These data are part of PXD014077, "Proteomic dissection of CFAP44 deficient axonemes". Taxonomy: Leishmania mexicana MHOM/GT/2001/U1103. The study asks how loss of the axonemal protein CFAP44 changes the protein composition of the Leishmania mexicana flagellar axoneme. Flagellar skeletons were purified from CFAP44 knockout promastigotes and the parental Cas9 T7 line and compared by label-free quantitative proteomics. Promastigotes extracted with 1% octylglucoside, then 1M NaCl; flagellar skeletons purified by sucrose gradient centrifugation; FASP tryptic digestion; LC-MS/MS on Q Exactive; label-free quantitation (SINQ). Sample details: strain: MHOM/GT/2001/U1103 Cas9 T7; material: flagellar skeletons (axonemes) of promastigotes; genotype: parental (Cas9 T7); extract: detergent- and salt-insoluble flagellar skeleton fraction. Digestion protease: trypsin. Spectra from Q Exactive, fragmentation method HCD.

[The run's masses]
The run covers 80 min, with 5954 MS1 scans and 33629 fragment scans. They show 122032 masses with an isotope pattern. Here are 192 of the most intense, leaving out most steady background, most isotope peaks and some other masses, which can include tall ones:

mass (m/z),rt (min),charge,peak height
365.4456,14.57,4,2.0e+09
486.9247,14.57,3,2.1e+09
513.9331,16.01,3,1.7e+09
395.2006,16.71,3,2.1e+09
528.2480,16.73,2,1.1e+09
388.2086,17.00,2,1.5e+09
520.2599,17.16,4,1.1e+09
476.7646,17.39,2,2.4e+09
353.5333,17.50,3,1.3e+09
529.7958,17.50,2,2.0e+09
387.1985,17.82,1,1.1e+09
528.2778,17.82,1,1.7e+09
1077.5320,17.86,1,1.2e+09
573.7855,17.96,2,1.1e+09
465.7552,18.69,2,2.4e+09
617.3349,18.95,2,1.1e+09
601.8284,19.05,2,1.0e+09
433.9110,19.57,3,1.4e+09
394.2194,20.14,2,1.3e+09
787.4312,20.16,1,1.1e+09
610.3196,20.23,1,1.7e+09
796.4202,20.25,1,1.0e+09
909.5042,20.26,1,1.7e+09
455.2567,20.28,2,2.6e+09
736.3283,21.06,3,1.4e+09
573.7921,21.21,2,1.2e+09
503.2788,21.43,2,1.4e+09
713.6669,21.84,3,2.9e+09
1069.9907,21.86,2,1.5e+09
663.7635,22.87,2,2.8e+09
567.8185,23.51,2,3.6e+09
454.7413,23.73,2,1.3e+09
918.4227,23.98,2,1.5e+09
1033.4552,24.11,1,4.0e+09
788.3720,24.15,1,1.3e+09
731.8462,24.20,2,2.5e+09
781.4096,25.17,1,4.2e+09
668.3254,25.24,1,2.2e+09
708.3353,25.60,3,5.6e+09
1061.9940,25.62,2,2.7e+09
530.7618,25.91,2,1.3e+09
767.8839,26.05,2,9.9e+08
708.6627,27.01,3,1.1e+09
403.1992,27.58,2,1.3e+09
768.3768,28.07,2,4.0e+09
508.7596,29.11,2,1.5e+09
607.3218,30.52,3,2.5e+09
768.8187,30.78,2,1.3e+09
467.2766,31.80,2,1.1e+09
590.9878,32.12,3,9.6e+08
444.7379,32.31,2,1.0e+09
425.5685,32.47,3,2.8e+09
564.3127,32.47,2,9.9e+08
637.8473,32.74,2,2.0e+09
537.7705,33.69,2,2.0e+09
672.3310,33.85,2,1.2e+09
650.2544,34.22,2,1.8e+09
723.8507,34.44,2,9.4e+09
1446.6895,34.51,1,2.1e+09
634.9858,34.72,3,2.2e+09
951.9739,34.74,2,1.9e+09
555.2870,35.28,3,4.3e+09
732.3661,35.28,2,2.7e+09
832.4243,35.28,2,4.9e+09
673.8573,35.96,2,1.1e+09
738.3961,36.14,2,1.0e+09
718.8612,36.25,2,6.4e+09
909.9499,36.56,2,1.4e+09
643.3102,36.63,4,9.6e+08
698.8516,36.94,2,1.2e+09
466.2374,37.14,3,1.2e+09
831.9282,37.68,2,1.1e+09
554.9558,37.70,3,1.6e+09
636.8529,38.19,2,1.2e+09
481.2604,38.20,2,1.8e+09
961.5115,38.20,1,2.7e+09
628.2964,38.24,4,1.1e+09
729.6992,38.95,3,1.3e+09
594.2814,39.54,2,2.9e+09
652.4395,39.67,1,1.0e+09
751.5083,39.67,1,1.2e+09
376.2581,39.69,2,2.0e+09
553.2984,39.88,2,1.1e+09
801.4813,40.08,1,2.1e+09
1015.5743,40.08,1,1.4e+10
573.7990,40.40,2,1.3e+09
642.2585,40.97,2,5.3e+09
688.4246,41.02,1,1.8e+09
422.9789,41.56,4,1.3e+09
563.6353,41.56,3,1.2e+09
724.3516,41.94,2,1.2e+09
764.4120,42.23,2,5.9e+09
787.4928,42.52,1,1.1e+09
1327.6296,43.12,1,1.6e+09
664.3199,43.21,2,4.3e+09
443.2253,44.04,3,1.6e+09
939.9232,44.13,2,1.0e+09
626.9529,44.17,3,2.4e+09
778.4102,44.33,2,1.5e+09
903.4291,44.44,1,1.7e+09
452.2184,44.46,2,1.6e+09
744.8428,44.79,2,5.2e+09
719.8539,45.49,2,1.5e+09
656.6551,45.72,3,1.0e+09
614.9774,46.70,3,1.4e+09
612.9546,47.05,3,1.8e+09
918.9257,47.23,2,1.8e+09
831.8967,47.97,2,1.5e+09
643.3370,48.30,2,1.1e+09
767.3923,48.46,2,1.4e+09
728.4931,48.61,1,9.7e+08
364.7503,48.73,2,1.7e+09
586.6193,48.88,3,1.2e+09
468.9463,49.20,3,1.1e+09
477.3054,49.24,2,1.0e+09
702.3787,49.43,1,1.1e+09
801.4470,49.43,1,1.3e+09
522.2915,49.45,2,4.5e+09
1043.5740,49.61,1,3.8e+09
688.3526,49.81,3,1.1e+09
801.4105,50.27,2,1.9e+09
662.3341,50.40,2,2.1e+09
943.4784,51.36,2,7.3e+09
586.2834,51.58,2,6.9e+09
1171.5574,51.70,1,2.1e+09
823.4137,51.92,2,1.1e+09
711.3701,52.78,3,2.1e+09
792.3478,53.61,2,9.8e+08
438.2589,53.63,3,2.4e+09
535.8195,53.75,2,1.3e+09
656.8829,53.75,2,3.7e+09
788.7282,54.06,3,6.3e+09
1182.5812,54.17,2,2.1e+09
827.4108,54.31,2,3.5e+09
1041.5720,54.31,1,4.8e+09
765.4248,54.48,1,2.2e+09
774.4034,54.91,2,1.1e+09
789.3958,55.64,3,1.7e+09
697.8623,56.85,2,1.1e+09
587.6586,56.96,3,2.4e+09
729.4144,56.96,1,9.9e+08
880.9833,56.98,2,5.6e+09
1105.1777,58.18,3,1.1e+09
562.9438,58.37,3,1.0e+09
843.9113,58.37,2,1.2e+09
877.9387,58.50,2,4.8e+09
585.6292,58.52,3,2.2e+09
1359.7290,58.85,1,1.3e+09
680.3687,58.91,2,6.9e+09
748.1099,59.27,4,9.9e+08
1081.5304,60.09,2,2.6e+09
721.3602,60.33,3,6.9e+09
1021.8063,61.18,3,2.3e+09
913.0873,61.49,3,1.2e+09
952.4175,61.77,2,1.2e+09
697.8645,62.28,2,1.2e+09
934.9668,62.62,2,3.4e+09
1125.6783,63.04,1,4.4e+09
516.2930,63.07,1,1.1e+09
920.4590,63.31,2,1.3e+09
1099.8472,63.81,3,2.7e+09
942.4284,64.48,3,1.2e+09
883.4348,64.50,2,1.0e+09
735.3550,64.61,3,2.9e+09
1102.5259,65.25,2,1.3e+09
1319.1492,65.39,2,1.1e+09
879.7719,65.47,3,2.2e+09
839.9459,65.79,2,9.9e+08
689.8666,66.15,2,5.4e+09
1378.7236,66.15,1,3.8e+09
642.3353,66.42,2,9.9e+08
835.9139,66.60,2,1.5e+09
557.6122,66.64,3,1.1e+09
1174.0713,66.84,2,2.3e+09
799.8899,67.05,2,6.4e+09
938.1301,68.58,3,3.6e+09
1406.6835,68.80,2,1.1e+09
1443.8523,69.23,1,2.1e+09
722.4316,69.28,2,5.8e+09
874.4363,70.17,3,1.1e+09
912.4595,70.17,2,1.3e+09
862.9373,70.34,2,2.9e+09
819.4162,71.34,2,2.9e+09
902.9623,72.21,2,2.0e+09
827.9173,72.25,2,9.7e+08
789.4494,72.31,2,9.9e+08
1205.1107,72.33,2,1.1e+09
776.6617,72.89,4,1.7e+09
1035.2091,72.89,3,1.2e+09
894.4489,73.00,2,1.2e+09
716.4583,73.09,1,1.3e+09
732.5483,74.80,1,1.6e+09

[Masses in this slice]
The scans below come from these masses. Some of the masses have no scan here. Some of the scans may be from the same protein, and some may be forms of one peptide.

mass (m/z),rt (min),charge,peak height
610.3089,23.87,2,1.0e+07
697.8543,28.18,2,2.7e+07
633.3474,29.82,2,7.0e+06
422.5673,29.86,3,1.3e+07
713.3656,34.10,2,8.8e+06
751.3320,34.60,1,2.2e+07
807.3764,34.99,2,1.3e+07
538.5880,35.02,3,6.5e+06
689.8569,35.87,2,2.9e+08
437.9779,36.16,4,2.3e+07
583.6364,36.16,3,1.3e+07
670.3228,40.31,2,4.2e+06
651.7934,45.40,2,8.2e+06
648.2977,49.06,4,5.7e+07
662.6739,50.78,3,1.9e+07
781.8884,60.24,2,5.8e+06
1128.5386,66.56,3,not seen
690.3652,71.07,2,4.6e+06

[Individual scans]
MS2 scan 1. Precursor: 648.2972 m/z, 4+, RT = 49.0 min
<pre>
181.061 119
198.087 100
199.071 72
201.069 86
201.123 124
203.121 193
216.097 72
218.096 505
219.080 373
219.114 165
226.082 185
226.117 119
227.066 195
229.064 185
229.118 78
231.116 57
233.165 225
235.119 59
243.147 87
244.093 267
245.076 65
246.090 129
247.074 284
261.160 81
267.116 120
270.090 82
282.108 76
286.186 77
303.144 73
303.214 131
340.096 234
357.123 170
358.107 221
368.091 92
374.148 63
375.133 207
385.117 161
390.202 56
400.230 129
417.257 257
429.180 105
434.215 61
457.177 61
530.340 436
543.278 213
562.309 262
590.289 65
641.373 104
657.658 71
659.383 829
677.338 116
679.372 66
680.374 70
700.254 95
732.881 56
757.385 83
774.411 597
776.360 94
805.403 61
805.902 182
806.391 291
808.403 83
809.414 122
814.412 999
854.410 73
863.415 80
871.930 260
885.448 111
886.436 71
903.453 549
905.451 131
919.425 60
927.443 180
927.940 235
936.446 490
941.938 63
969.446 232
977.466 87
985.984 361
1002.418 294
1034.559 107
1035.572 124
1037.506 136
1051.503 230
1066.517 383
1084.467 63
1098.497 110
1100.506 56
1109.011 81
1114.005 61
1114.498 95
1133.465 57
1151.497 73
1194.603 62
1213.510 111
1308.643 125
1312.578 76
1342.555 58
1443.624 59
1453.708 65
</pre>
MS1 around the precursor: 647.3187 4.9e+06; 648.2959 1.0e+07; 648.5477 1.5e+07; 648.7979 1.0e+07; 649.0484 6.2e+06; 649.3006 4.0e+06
Best match: not identified

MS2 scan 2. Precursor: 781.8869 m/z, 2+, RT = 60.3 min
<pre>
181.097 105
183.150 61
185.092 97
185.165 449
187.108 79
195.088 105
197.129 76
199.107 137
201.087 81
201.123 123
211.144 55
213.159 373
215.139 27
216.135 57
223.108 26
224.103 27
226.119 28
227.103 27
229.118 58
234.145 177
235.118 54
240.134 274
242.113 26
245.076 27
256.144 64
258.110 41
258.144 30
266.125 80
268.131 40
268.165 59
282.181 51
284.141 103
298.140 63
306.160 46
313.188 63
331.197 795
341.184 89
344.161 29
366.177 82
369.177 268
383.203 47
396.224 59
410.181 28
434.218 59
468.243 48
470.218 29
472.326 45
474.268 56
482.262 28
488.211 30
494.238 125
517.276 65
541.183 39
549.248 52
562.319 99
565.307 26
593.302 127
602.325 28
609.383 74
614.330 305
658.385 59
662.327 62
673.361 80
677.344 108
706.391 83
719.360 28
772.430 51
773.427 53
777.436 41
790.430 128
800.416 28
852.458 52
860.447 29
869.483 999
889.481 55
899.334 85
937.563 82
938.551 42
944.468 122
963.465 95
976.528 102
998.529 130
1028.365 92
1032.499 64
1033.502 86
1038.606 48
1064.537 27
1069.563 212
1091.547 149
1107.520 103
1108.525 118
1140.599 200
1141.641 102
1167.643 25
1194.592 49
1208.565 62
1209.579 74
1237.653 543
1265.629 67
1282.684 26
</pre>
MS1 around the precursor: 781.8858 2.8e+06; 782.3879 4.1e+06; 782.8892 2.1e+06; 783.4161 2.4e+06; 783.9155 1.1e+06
Best match: LGSPTYGSWPWPSK
Match confidence: almost certain
Alternatives: none found
Protein: Uncharacterized protein (LMXM_31_0010, E9B2C1)
Matched peaks:
234.145 y2
331.197 y3
517.276 y4
614.330 y5
800.416 y6
944.468 y8
1107.520 y9
1208.565 y10
258.144 b3
216.135 y2-18
313.188 y3-18
240.134 b3-18
224.103 int(GSP-18)
242.113 int(GSP)
470.218 int(WPW)
1108.525 y9 13C
1209.579 y10 13C
Likely also present: VILPAAEPVAQALDR (2+), giving b2 213.159, y4 474.268, y5 602.325, y6 673.361, y7 772.430, y8 869.483, y9 998.529, y10 1069.563, y11 1140.599, y12 1237.653

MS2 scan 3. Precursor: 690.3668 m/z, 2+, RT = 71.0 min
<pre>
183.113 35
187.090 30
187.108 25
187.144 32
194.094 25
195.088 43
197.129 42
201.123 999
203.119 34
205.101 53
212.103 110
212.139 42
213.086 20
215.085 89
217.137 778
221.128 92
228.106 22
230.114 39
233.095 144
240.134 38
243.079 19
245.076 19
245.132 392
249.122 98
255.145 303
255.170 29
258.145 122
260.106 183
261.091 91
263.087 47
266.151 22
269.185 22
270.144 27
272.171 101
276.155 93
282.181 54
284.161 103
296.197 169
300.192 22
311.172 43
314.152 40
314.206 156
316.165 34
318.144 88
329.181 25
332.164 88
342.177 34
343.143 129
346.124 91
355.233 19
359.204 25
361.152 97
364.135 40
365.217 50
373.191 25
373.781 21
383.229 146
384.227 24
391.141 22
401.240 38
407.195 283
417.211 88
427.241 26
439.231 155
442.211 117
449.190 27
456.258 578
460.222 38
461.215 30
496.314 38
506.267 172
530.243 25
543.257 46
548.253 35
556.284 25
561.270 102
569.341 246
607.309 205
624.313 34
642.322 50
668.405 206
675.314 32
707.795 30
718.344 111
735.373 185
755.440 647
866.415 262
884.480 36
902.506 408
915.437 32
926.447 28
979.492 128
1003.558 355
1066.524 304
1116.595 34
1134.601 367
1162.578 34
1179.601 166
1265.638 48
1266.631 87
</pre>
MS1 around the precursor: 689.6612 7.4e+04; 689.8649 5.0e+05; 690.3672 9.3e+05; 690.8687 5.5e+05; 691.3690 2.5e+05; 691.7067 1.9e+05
Best match: TVLSLMQTVMEK
Match confidence: almost certain
Alternatives: none found
Protein: RNA cytidine acetyltransferase (LMXM_17_1250, E9AR97)
Matched peaks:
276.155 y2
407.195 y3
506.267 y4
607.309 y5
735.373 y6
866.415 y7
979.492 y8
1066.524 y9
1179.601 y10
201.123 b2
314.206 b3
401.240 b4
258.145 y2-18
718.344 y6-17
1162.578 y10-17
183.113 b2-18
296.197 b3-18
383.229 b4-18
496.314 b5-18
282.181 int(VLS-18)
300.192 int(VLS)
311.172 int(QTV-18)
314.152 int(SLM-18)
329.181 int(QTV)
332.164 int(SLM)
343.143 int(MQT-18)
361.152 int(MQT)
373.191 int(LMQ)
460.222 int(SLMQ)
Likely also present: IMMTFSVIPSPR (2+), giving b2 245.132, y2 272.171, y3 359.204, y4 456.258, y5 569.341, y6 668.405, y7 755.440, y8 902.506, y9 1003.558, y10 1134.601, y11 1265.638

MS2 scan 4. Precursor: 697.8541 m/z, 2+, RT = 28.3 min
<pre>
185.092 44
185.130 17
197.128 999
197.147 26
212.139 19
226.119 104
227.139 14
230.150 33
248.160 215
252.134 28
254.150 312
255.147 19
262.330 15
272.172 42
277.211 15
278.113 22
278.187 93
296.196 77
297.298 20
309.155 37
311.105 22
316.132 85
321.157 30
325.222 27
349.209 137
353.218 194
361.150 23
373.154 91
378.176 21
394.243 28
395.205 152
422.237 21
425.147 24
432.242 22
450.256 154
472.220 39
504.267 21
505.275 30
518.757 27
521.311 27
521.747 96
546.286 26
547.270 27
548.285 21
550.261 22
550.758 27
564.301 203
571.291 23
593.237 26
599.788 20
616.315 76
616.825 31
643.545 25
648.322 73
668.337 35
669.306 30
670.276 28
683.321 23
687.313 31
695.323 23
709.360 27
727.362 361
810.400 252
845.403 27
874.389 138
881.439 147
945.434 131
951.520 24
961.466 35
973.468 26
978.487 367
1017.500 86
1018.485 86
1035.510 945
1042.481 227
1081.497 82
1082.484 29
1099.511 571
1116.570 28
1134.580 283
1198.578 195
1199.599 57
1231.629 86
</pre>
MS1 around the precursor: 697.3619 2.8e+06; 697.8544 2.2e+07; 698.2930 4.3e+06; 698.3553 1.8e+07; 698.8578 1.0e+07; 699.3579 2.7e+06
Best match: VPVGPAM[Oxidation]YNTTTK
Match confidence: more likely than not
Alternatives: none found
Matched peaks:
248.160 y2
349.209 y3
450.256 y4
564.301 y5
727.362 y6
874.389 y7
1042.481 y9
521.747 y9(2+)
1099.511 y10
550.261 y10(2+)
1198.578 y11
599.788 y11(2+)
648.322 y12(2+)
197.128 b2
296.196 b3
353.218 b4
521.311 b6
668.337 b7
230.150 y2-18
432.242 y4-18
546.286 y5-18
547.270 y5-17
709.360 y6-18
810.400 y7-64
881.439 y8-64
978.487 y9-64
1035.510 y10-64
1081.497 y10-18
1082.484 y10-17
1134.580 y11-64
1231.629 y12-64
616.315 y12-64(2+)
278.187 b3-18
325.222 a4
226.119 int(GPA)
254.150 int(PVG)
278.113 int(YN)
311.105 int(M[Oxidation]Y)
316.132 int(PAM[Oxidation])
373.154 int(GPAM[Oxidation])
422.237 int(PVGPA)
425.147 int(M[Oxidation]YN)
593.237 int(PAM[Oxidation]YN)
550.758 y10(2+) 13C

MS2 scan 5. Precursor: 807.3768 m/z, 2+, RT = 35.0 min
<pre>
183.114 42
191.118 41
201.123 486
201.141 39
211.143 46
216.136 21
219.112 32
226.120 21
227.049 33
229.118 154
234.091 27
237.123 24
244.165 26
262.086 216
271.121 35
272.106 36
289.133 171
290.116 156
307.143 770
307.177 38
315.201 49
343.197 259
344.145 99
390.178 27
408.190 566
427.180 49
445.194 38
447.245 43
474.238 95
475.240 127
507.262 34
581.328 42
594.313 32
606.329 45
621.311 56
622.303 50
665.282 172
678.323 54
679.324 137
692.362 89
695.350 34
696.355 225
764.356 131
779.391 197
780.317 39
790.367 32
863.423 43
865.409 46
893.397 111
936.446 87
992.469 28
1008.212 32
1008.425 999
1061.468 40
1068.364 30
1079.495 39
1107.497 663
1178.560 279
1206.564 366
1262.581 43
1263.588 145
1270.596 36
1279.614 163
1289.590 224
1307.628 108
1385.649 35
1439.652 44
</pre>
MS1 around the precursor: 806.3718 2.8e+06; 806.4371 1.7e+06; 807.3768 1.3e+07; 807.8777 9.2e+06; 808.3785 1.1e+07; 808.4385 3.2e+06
Best match: DLDTYREDVVTC[Carbamidomethyl]K
Match confidence: almost certain
Alternatives: none found
Protein: Uncharacterized protein (LMXM_31_0010, E9B2C1)
Matched peaks:
307.143 y2
408.190 y3
507.262 y4
606.329 y5
1270.596 y10
1385.649 y11
229.118 b2
344.145 b3
445.194 b4
764.356 b6
893.397 b7
1008.425 b8
1107.497 b9
1206.564 b10
1307.628 b11
289.133 y2-18
290.116 y2-17
390.178 y3-18
427.180 b4-18
1289.590 b11-18
201.123 a2
865.409 a7
1079.495 a9
1178.560 a10
1279.614 a11
234.091 int(TC[Carbamidomethyl]-28)
262.086 int(TC[Carbamidomethyl])

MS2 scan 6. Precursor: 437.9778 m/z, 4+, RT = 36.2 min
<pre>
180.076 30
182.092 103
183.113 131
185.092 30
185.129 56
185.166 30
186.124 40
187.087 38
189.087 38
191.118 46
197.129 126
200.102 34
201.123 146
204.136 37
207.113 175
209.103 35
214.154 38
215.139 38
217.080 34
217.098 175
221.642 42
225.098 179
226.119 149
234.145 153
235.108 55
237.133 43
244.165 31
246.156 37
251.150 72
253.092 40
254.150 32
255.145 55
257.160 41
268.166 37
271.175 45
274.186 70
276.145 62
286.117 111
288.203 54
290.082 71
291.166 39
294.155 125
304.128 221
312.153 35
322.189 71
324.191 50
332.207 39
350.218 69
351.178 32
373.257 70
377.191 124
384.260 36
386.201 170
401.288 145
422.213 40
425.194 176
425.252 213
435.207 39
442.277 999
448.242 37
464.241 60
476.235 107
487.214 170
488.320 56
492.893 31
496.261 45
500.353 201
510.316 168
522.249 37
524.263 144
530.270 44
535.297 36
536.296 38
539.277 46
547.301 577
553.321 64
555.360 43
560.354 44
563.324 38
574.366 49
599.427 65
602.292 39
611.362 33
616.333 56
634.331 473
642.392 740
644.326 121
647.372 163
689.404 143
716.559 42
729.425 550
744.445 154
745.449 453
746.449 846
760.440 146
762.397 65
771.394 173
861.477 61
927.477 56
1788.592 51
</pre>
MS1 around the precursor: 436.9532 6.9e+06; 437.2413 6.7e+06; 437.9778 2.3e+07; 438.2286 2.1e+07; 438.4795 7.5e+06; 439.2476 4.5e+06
Best match: LSAATDLSEVDHHVVR
Match confidence: highly likely
Alternatives: none found
Protein: RNA cytidine acetyltransferase (LMXM_17_1250, E9AR97)
Matched peaks:
274.186 y2
373.257 y3
510.316 y4
647.372 y5
324.191 y5(2+)
762.397 y6
861.477 y7
539.277 y9(2+)
201.123 b2
257.160 y2-17
530.270 y9-18(2+)
644.326 y11-18(2+)
183.113 b2-18
254.150 b3-18
244.165 a3

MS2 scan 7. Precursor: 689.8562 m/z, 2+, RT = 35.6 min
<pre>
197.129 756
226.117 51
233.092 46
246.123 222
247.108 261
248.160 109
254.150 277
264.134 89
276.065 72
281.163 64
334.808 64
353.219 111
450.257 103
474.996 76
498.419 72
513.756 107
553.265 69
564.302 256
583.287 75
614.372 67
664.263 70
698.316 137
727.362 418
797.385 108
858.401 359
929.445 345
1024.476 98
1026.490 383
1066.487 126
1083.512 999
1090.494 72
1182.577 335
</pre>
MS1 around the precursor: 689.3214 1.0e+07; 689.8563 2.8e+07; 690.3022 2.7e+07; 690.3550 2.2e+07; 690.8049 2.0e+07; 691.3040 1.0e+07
Best match: VPVGPAMYNTTTK
Match confidence: more likely than not
Alternatives: none found
Matched peaks:
248.160 y2
450.257 y4
564.302 y5
727.362 y6
858.401 y7
1026.490 y9
513.756 y9(2+)
1083.512 y10
1182.577 y11
197.129 b2
353.219 b4
929.445 b9
1066.487 y10-17
583.287 y11-17(2+)
226.117 int(GPA)
254.150 int(PVG)

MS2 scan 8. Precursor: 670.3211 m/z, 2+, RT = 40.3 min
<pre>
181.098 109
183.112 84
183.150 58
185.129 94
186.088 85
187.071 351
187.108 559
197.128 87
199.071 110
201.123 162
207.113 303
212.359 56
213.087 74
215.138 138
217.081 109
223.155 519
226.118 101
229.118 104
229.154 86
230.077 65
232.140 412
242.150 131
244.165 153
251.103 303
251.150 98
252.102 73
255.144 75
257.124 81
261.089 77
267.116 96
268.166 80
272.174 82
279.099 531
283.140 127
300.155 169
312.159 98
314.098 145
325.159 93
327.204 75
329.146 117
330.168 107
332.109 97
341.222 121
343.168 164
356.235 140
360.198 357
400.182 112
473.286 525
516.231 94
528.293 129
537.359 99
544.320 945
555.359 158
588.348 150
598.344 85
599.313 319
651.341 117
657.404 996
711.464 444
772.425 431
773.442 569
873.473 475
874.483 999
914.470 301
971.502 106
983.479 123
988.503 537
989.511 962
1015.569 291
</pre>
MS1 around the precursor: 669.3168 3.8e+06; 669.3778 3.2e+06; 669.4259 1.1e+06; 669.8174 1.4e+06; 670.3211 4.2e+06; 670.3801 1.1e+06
Best match: DAYDTDLALQGR with an M+2 precursor
Match confidence: almost certain
Alternatives: none found
Protein: RNA cytidine acetyltransferase (LMXM_17_1250, E9AR97)
Matched peaks:
232.140 y2
360.198 y3
473.286 y4
544.320 y5
657.404 y6
772.425 y7
873.473 y8
988.503 y9
187.071 b2
343.168 y3-17
300.155 int(DLA)
314.098 int(DTD-18)
330.168 int(TDL)
332.109 int(DTD)
874.483 y8 13C
989.511 y9 13C

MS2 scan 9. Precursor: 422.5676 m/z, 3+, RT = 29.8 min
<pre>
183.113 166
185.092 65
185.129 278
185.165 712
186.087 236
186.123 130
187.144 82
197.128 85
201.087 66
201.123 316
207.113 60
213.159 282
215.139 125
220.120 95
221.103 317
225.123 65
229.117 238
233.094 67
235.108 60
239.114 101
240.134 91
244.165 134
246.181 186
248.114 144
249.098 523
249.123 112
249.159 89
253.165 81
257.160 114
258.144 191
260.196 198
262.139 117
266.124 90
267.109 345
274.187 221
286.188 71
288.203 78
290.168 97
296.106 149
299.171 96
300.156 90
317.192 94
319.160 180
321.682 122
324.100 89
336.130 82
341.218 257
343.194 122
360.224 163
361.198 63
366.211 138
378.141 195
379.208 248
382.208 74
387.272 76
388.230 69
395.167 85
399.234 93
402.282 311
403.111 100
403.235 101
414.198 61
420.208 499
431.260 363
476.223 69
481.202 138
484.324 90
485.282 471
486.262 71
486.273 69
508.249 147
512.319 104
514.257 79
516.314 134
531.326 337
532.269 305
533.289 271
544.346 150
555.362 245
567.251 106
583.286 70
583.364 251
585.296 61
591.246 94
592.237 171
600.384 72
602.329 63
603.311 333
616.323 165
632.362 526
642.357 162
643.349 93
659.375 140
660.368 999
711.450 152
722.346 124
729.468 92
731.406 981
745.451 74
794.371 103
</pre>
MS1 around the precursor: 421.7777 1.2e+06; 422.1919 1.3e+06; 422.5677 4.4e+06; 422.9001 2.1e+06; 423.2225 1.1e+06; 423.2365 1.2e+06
Best match: LQHEVDLANVK
Match confidence: highly likely
Alternatives: none found
Protein: RNA cytidine acetyltransferase (LMXM_17_1250, E9AR97)
Matched peaks:
246.181 y2
360.224 y3
431.260 y4
544.346 y5
659.375 y6
379.208 b3
508.249 b4
722.346 b6
343.194 y3-17
225.123 b2-17
361.198 b3-18

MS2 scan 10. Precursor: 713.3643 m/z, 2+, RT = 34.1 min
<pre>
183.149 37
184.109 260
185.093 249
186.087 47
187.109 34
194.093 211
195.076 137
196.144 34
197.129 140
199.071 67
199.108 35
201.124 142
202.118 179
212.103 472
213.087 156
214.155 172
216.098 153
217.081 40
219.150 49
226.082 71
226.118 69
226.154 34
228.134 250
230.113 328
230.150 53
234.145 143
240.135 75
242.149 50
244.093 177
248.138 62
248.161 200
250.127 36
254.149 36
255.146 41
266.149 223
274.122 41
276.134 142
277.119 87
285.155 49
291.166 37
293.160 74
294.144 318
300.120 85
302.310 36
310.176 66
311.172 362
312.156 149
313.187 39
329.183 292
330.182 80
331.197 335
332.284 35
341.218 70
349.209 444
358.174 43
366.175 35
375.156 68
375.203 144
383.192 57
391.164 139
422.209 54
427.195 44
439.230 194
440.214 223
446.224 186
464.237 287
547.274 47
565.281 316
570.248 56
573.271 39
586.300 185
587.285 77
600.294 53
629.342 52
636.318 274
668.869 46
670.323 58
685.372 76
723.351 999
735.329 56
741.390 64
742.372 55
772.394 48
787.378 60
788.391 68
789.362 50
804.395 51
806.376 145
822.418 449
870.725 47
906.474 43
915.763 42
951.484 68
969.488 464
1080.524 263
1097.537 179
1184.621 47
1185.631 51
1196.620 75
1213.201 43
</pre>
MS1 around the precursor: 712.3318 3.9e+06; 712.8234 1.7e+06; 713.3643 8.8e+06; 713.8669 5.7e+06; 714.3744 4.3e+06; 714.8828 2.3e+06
Best match: QTVQFVSATDTTK
Match confidence: almost certain
Alternatives: none found
Protein: RNA cytidine acetyltransferase (LMXM_17_1250, E9AR97)
Matched peaks:
248.161 y2
349.209 y3
464.237 y4
565.281 y5
636.318 y6
723.351 y7
822.418 y8
969.488 y9
1097.537 y10
1196.620 y11
230.113 b2
329.183 b3
230.150 y2-18
331.197 y3-18
446.224 y4-18
547.274 y5-18
951.484 y9-18
1080.524 y10-17
212.103 b2-18
213.087 b2-17
311.172 b3-18
312.156 b3-17
439.230 b4-18
440.214 b4-17
586.300 b5-18
587.285 b5-17
685.372 b6-18
772.394 b7-18
202.118 a2
187.109 int(VS)
199.071 int(TD-18)
201.124 int(TV)
217.081 int(TD)
228.134 int(VQ)
248.138 int(QF-28)
276.134 int(QF)
375.203 int(VQF)

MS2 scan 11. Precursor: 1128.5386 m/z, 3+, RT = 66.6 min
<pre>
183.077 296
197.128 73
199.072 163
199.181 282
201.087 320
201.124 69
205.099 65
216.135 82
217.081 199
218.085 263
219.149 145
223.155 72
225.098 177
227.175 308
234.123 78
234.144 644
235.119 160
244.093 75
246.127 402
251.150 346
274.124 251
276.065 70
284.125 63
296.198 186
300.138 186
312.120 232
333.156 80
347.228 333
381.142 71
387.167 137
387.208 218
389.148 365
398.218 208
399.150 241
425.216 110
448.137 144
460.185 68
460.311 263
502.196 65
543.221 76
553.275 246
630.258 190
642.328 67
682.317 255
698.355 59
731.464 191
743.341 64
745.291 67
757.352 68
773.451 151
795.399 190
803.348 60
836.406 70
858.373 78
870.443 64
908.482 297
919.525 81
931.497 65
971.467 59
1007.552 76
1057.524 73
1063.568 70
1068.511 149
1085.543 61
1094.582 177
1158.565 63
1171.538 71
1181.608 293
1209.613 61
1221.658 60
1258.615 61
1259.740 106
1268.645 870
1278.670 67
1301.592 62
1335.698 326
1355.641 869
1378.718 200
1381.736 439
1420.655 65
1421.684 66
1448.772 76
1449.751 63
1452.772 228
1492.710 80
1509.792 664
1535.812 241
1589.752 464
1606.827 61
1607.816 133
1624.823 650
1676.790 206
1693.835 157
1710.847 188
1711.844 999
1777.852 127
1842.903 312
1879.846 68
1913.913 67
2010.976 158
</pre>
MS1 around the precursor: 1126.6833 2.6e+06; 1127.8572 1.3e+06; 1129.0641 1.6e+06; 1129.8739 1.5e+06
Best match: LLC[Carbamidomethyl]LDATMENTQLTTSPHPSAC[Carbamidomethyl]ELFYVNR with an M+2 precursor
Match confidence: highly likely
Alternatives: none found
Protein: RNA cytidine acetyltransferase (LMXM_17_1250, E9AR97)
Matched peaks:
698.355 y5
1171.538 y9
1355.641 y11
1492.710 y12
1589.752 y13
1676.790 y14
1777.852 y15
227.175 b2
387.208 b3
199.181 a2

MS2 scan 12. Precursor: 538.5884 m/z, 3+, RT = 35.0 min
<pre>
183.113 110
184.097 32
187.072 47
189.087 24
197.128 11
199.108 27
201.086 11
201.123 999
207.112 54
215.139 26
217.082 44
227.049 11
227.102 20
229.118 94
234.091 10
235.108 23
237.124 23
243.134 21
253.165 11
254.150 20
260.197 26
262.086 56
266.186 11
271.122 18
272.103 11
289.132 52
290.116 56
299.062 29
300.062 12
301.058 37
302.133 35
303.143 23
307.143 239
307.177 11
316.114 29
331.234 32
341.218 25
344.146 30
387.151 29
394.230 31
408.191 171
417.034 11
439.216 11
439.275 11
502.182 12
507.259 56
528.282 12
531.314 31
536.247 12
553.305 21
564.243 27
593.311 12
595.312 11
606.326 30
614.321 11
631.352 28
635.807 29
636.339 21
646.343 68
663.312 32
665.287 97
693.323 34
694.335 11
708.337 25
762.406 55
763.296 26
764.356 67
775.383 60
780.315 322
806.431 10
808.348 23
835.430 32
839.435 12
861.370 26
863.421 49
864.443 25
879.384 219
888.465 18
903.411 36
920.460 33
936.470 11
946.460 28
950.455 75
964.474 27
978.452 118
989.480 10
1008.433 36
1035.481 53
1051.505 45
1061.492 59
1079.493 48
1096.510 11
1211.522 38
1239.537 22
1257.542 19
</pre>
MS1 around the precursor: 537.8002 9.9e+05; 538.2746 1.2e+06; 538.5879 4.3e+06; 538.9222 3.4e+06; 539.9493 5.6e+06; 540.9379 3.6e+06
Same neutral mass as scan 5, at another charge and at about the same time. Recurring here: scan 5's b2, b3, b6, b8, y2, y3, y4 and y5.
Best match: DLDTYREDVVTC[Carbamidomethyl]K
Match confidence: almost certain
Alternatives: none found
Protein: Uncharacterized protein (LMXM_31_0010, E9B2C1)
Matched peaks:
307.143 y2
408.191 y3
507.259 y4
606.326 y5
635.807 y10(2+)
693.323 y11(2+)
229.118 b2
344.146 b3
764.356 b6
1008.433 b8
289.132 y2-18
290.116 y2-17
989.480 y8-17
201.123 a2
536.247 int(DTYR)
564.243 int(YRED)

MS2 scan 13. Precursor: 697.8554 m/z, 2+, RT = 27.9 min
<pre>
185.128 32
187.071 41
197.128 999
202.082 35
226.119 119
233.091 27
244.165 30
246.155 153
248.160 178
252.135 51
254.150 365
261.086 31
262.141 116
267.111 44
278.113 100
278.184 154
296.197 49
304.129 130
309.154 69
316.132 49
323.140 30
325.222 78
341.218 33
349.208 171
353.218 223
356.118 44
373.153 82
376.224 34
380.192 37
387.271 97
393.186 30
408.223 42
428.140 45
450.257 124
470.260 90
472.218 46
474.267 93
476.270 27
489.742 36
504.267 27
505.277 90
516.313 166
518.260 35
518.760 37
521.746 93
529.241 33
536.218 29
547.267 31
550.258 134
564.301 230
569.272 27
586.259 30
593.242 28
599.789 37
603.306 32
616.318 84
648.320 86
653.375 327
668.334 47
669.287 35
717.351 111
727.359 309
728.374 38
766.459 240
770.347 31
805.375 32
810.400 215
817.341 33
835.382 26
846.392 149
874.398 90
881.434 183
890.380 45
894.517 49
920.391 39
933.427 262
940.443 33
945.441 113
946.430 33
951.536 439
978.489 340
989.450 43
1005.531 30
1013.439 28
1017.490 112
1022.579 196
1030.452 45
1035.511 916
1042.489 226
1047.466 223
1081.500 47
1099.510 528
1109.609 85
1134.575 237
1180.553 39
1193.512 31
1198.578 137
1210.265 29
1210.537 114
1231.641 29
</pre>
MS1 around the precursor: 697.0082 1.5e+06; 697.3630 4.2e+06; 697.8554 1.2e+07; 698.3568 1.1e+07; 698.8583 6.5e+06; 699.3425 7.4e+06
Best match: VPVGPAM[Oxidation]YNTTTK
Match confidence: more likely than not
Alternatives: none found
Matched peaks:
248.160 y2
349.208 y3
450.257 y4
564.301 y5
727.359 y6
874.398 y7
1042.489 y9
521.746 y9(2+)
1099.510 y10
550.258 y10(2+)
1198.578 y11
599.789 y11(2+)
648.320 y12(2+)
197.128 b2
296.197 b3
353.218 b4
945.441 b9
547.267 y5-17
810.400 y7-64
881.434 y8-64
978.489 y9-64
1035.511 y10-64
1081.500 y10-18
518.260 y10-64(2+)
1134.575 y11-64
1180.553 y11-18
616.318 y12-64(2+)
278.184 b3-18
325.222 a4
226.119 int(GPA)
254.150 int(PVG)
316.132 int(PAM[Oxidation])
373.153 int(GPAM[Oxidation])
569.272 int(PVGPAM[Oxidation])
593.242 int(PAM[Oxidation]YN)
518.760 y10-64(2+) 13C

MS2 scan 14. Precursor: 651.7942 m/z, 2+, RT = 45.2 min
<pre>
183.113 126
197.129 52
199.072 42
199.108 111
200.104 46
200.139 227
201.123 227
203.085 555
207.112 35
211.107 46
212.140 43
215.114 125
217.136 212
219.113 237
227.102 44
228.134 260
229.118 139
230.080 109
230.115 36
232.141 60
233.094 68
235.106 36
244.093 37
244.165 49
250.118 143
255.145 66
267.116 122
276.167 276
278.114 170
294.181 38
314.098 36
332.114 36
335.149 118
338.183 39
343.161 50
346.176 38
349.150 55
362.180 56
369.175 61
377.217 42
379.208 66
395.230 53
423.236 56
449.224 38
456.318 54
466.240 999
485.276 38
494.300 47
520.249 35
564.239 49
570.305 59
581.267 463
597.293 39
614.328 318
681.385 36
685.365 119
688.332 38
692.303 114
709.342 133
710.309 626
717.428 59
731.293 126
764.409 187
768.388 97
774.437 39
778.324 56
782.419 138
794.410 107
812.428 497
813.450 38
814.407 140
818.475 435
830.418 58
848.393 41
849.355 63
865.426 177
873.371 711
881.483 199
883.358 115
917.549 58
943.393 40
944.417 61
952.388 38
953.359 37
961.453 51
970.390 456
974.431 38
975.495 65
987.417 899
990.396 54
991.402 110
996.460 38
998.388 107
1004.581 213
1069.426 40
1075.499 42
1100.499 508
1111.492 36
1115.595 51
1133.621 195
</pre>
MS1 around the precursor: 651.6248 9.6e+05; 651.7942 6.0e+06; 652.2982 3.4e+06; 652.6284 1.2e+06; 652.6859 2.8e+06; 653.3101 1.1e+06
Best match: AMINYEDSFGR
Match confidence: almost certain
Alternatives: none found
Protein: ATP-binding cassette protein subfamily D, member 2 (LMXM_30_0540, E9B1K4)
Matched peaks:
232.141 y2
379.208 y3
466.240 y4
581.267 y5
710.309 y6
873.371 y7
987.417 y8
1100.499 y9
203.085 b2
215.114 y2-17
362.180 y3-17
564.239 y5-17
692.303 y6-18
970.390 y8-17
200.139 int(IN-28)
207.112 int(SF-28)
228.134 int(IN)
235.106 int(SF)
250.118 int(NY-28)
278.114 int(NY)

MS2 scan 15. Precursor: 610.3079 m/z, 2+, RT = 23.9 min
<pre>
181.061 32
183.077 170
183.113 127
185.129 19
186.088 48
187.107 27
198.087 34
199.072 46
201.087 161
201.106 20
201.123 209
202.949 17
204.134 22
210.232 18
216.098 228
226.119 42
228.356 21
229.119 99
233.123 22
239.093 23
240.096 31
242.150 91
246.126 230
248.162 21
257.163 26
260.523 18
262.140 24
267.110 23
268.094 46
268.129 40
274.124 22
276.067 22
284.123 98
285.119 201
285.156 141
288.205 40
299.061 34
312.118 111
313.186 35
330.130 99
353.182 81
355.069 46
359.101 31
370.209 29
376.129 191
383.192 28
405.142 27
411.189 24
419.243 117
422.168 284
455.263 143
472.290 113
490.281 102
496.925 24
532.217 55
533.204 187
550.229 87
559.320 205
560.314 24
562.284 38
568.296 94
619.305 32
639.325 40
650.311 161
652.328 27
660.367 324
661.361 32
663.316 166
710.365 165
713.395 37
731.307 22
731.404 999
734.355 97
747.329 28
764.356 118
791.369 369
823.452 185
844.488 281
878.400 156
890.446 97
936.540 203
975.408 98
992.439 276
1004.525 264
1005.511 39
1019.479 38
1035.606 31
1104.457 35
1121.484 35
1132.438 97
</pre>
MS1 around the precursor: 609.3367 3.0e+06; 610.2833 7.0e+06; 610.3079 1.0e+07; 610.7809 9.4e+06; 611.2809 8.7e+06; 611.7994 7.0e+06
Best match: TNC[Carbamidomethyl]IATSPTVR
Match confidence: almost certain
Alternatives: none found
Protein: ATP-binding cassette protein subfamily D, member 2 (LMXM_30_0540, E9B1K4)
Matched peaks:
472.290 y4
559.320 y5
660.367 y6
731.404 y7
844.488 y8
1004.525 y9
216.098 b2
376.129 b3
257.163 y2-17
455.263 y4-17
713.395 y7-18
198.087 b2-18
199.072 b2-17
359.101 b3-17
731.307 b7-17
Likely also present: VENNNC[Carbamidomethyl]AMLR (2+), giving b2 229.119, y2 288.205, y3 419.243, y4 490.281, y5 650.311, y6 764.356, y7 878.400, y8 992.439, y9 1121.484

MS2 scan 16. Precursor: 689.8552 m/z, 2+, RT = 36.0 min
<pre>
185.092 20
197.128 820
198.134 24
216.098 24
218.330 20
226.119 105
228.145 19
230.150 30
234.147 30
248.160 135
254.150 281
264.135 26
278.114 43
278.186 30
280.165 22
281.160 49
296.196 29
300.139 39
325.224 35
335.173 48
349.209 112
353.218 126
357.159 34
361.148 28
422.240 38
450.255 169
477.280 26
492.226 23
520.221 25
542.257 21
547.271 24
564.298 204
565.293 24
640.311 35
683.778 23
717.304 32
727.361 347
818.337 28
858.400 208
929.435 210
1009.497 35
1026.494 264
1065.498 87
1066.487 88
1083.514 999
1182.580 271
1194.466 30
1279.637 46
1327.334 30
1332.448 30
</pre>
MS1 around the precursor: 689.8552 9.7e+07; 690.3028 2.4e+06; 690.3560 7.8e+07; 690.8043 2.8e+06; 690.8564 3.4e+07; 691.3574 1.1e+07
Best match: VPVGPAMYNTTTK
Match confidence: more likely than not
Alternatives: none found
Matched peaks:
248.160 y2
349.209 y3
450.255 y4
564.298 y5
727.361 y6
858.400 y7
929.435 y8
1026.494 y9
1083.514 y10
542.257 y10(2+)
1182.580 y11
1279.637 y12
197.128 b2
296.196 b3
353.218 b4
230.150 y2-18
547.271 y5-17
1065.498 y10-18
1066.487 y10-17
278.186 b3-18
325.224 a4
216.098 int(NT)
226.119 int(GPA)
254.150 int(PVG)
278.114 int(YN)
300.139 int(PAM)
357.159 int(GPAM)
422.240 int(PVGPA)
198.134 b2 13C

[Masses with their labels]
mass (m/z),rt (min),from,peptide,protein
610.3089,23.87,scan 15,TNC[Carbamidomethyl]IATSPTVR,"ATP-binding cassette protein subfamily D, member 2 (E9B1K4)"
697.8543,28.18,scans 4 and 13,VPVGPAM[Oxidation]YNTTTK (uncertain),-
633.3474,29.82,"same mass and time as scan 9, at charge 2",LQHEVDLANVK,RNA cytidine acetyltransferase (E9AR97)
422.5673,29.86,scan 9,LQHEVDLANVK,RNA cytidine acetyltransferase (E9AR97)
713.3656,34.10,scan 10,QTVQFVSATDTTK,RNA cytidine acetyltransferase (E9AR97)
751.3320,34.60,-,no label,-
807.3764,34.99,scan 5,DLDTYREDVVTC[Carbamidomethyl]K,Uncharacterized protein (E9B2C1)
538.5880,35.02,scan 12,DLDTYREDVVTC[Carbamidomethyl]K,Uncharacterized protein (E9B2C1)
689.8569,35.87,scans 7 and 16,VPVGPAMYNTTTK (uncertain),-
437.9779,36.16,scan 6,LSAATDLSEVDHHVVR,RNA cytidine acetyltransferase (E9AR97)
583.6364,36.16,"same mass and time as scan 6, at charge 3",LSAATDLSEVDHHVVR,RNA cytidine acetyltransferase (E9AR97)
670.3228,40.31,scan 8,DAYDTDLALQGR with an M+2 precursor,RNA cytidine acetyltransferase (E9AR97)
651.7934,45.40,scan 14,AMINYEDSFGR,"ATP-binding cassette protein subfamily D, member 2 (E9B1K4)"
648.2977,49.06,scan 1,no label,-
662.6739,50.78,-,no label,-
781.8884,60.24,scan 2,LGSPTYGSWPWPSK,Uncharacterized protein (E9B2C1)
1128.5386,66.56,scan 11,LLC[Carbamidomethyl]LDATMENTQLTTSPHPSAC[Carbamidomethyl]ELFYVNR with an M+2 precursor,RNA cytidine acetyltransferase (E9AR97)
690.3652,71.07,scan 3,TVLSLMQTVMEK,RNA cytidine acetyltransferase (E9AR97)

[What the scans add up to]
- Scans 2, 5 and 12: 2 peptides of Uncharacterized protein (LMXM_31_0010, E9B2C1). These scans cover residues 10-23 and 109-121 of its 134 residues.
- Scans 3, 6, 8, 9, 10 and 11: 6 peptides of RNA cytidine acetyltransferase (LMXM_17_1250, E9AR97). These scans cover residues 224-246, 270-281, 373-385, 476-504 and 821-836 of its 1062 residues.
- Scans 14 and 15: 2 peptides of ATP-binding cassette protein subfamily D, member 2 (LMXM_30_0540, E9B1K4). These scans cover residues 465-475 and 481-491 of its 817 residues.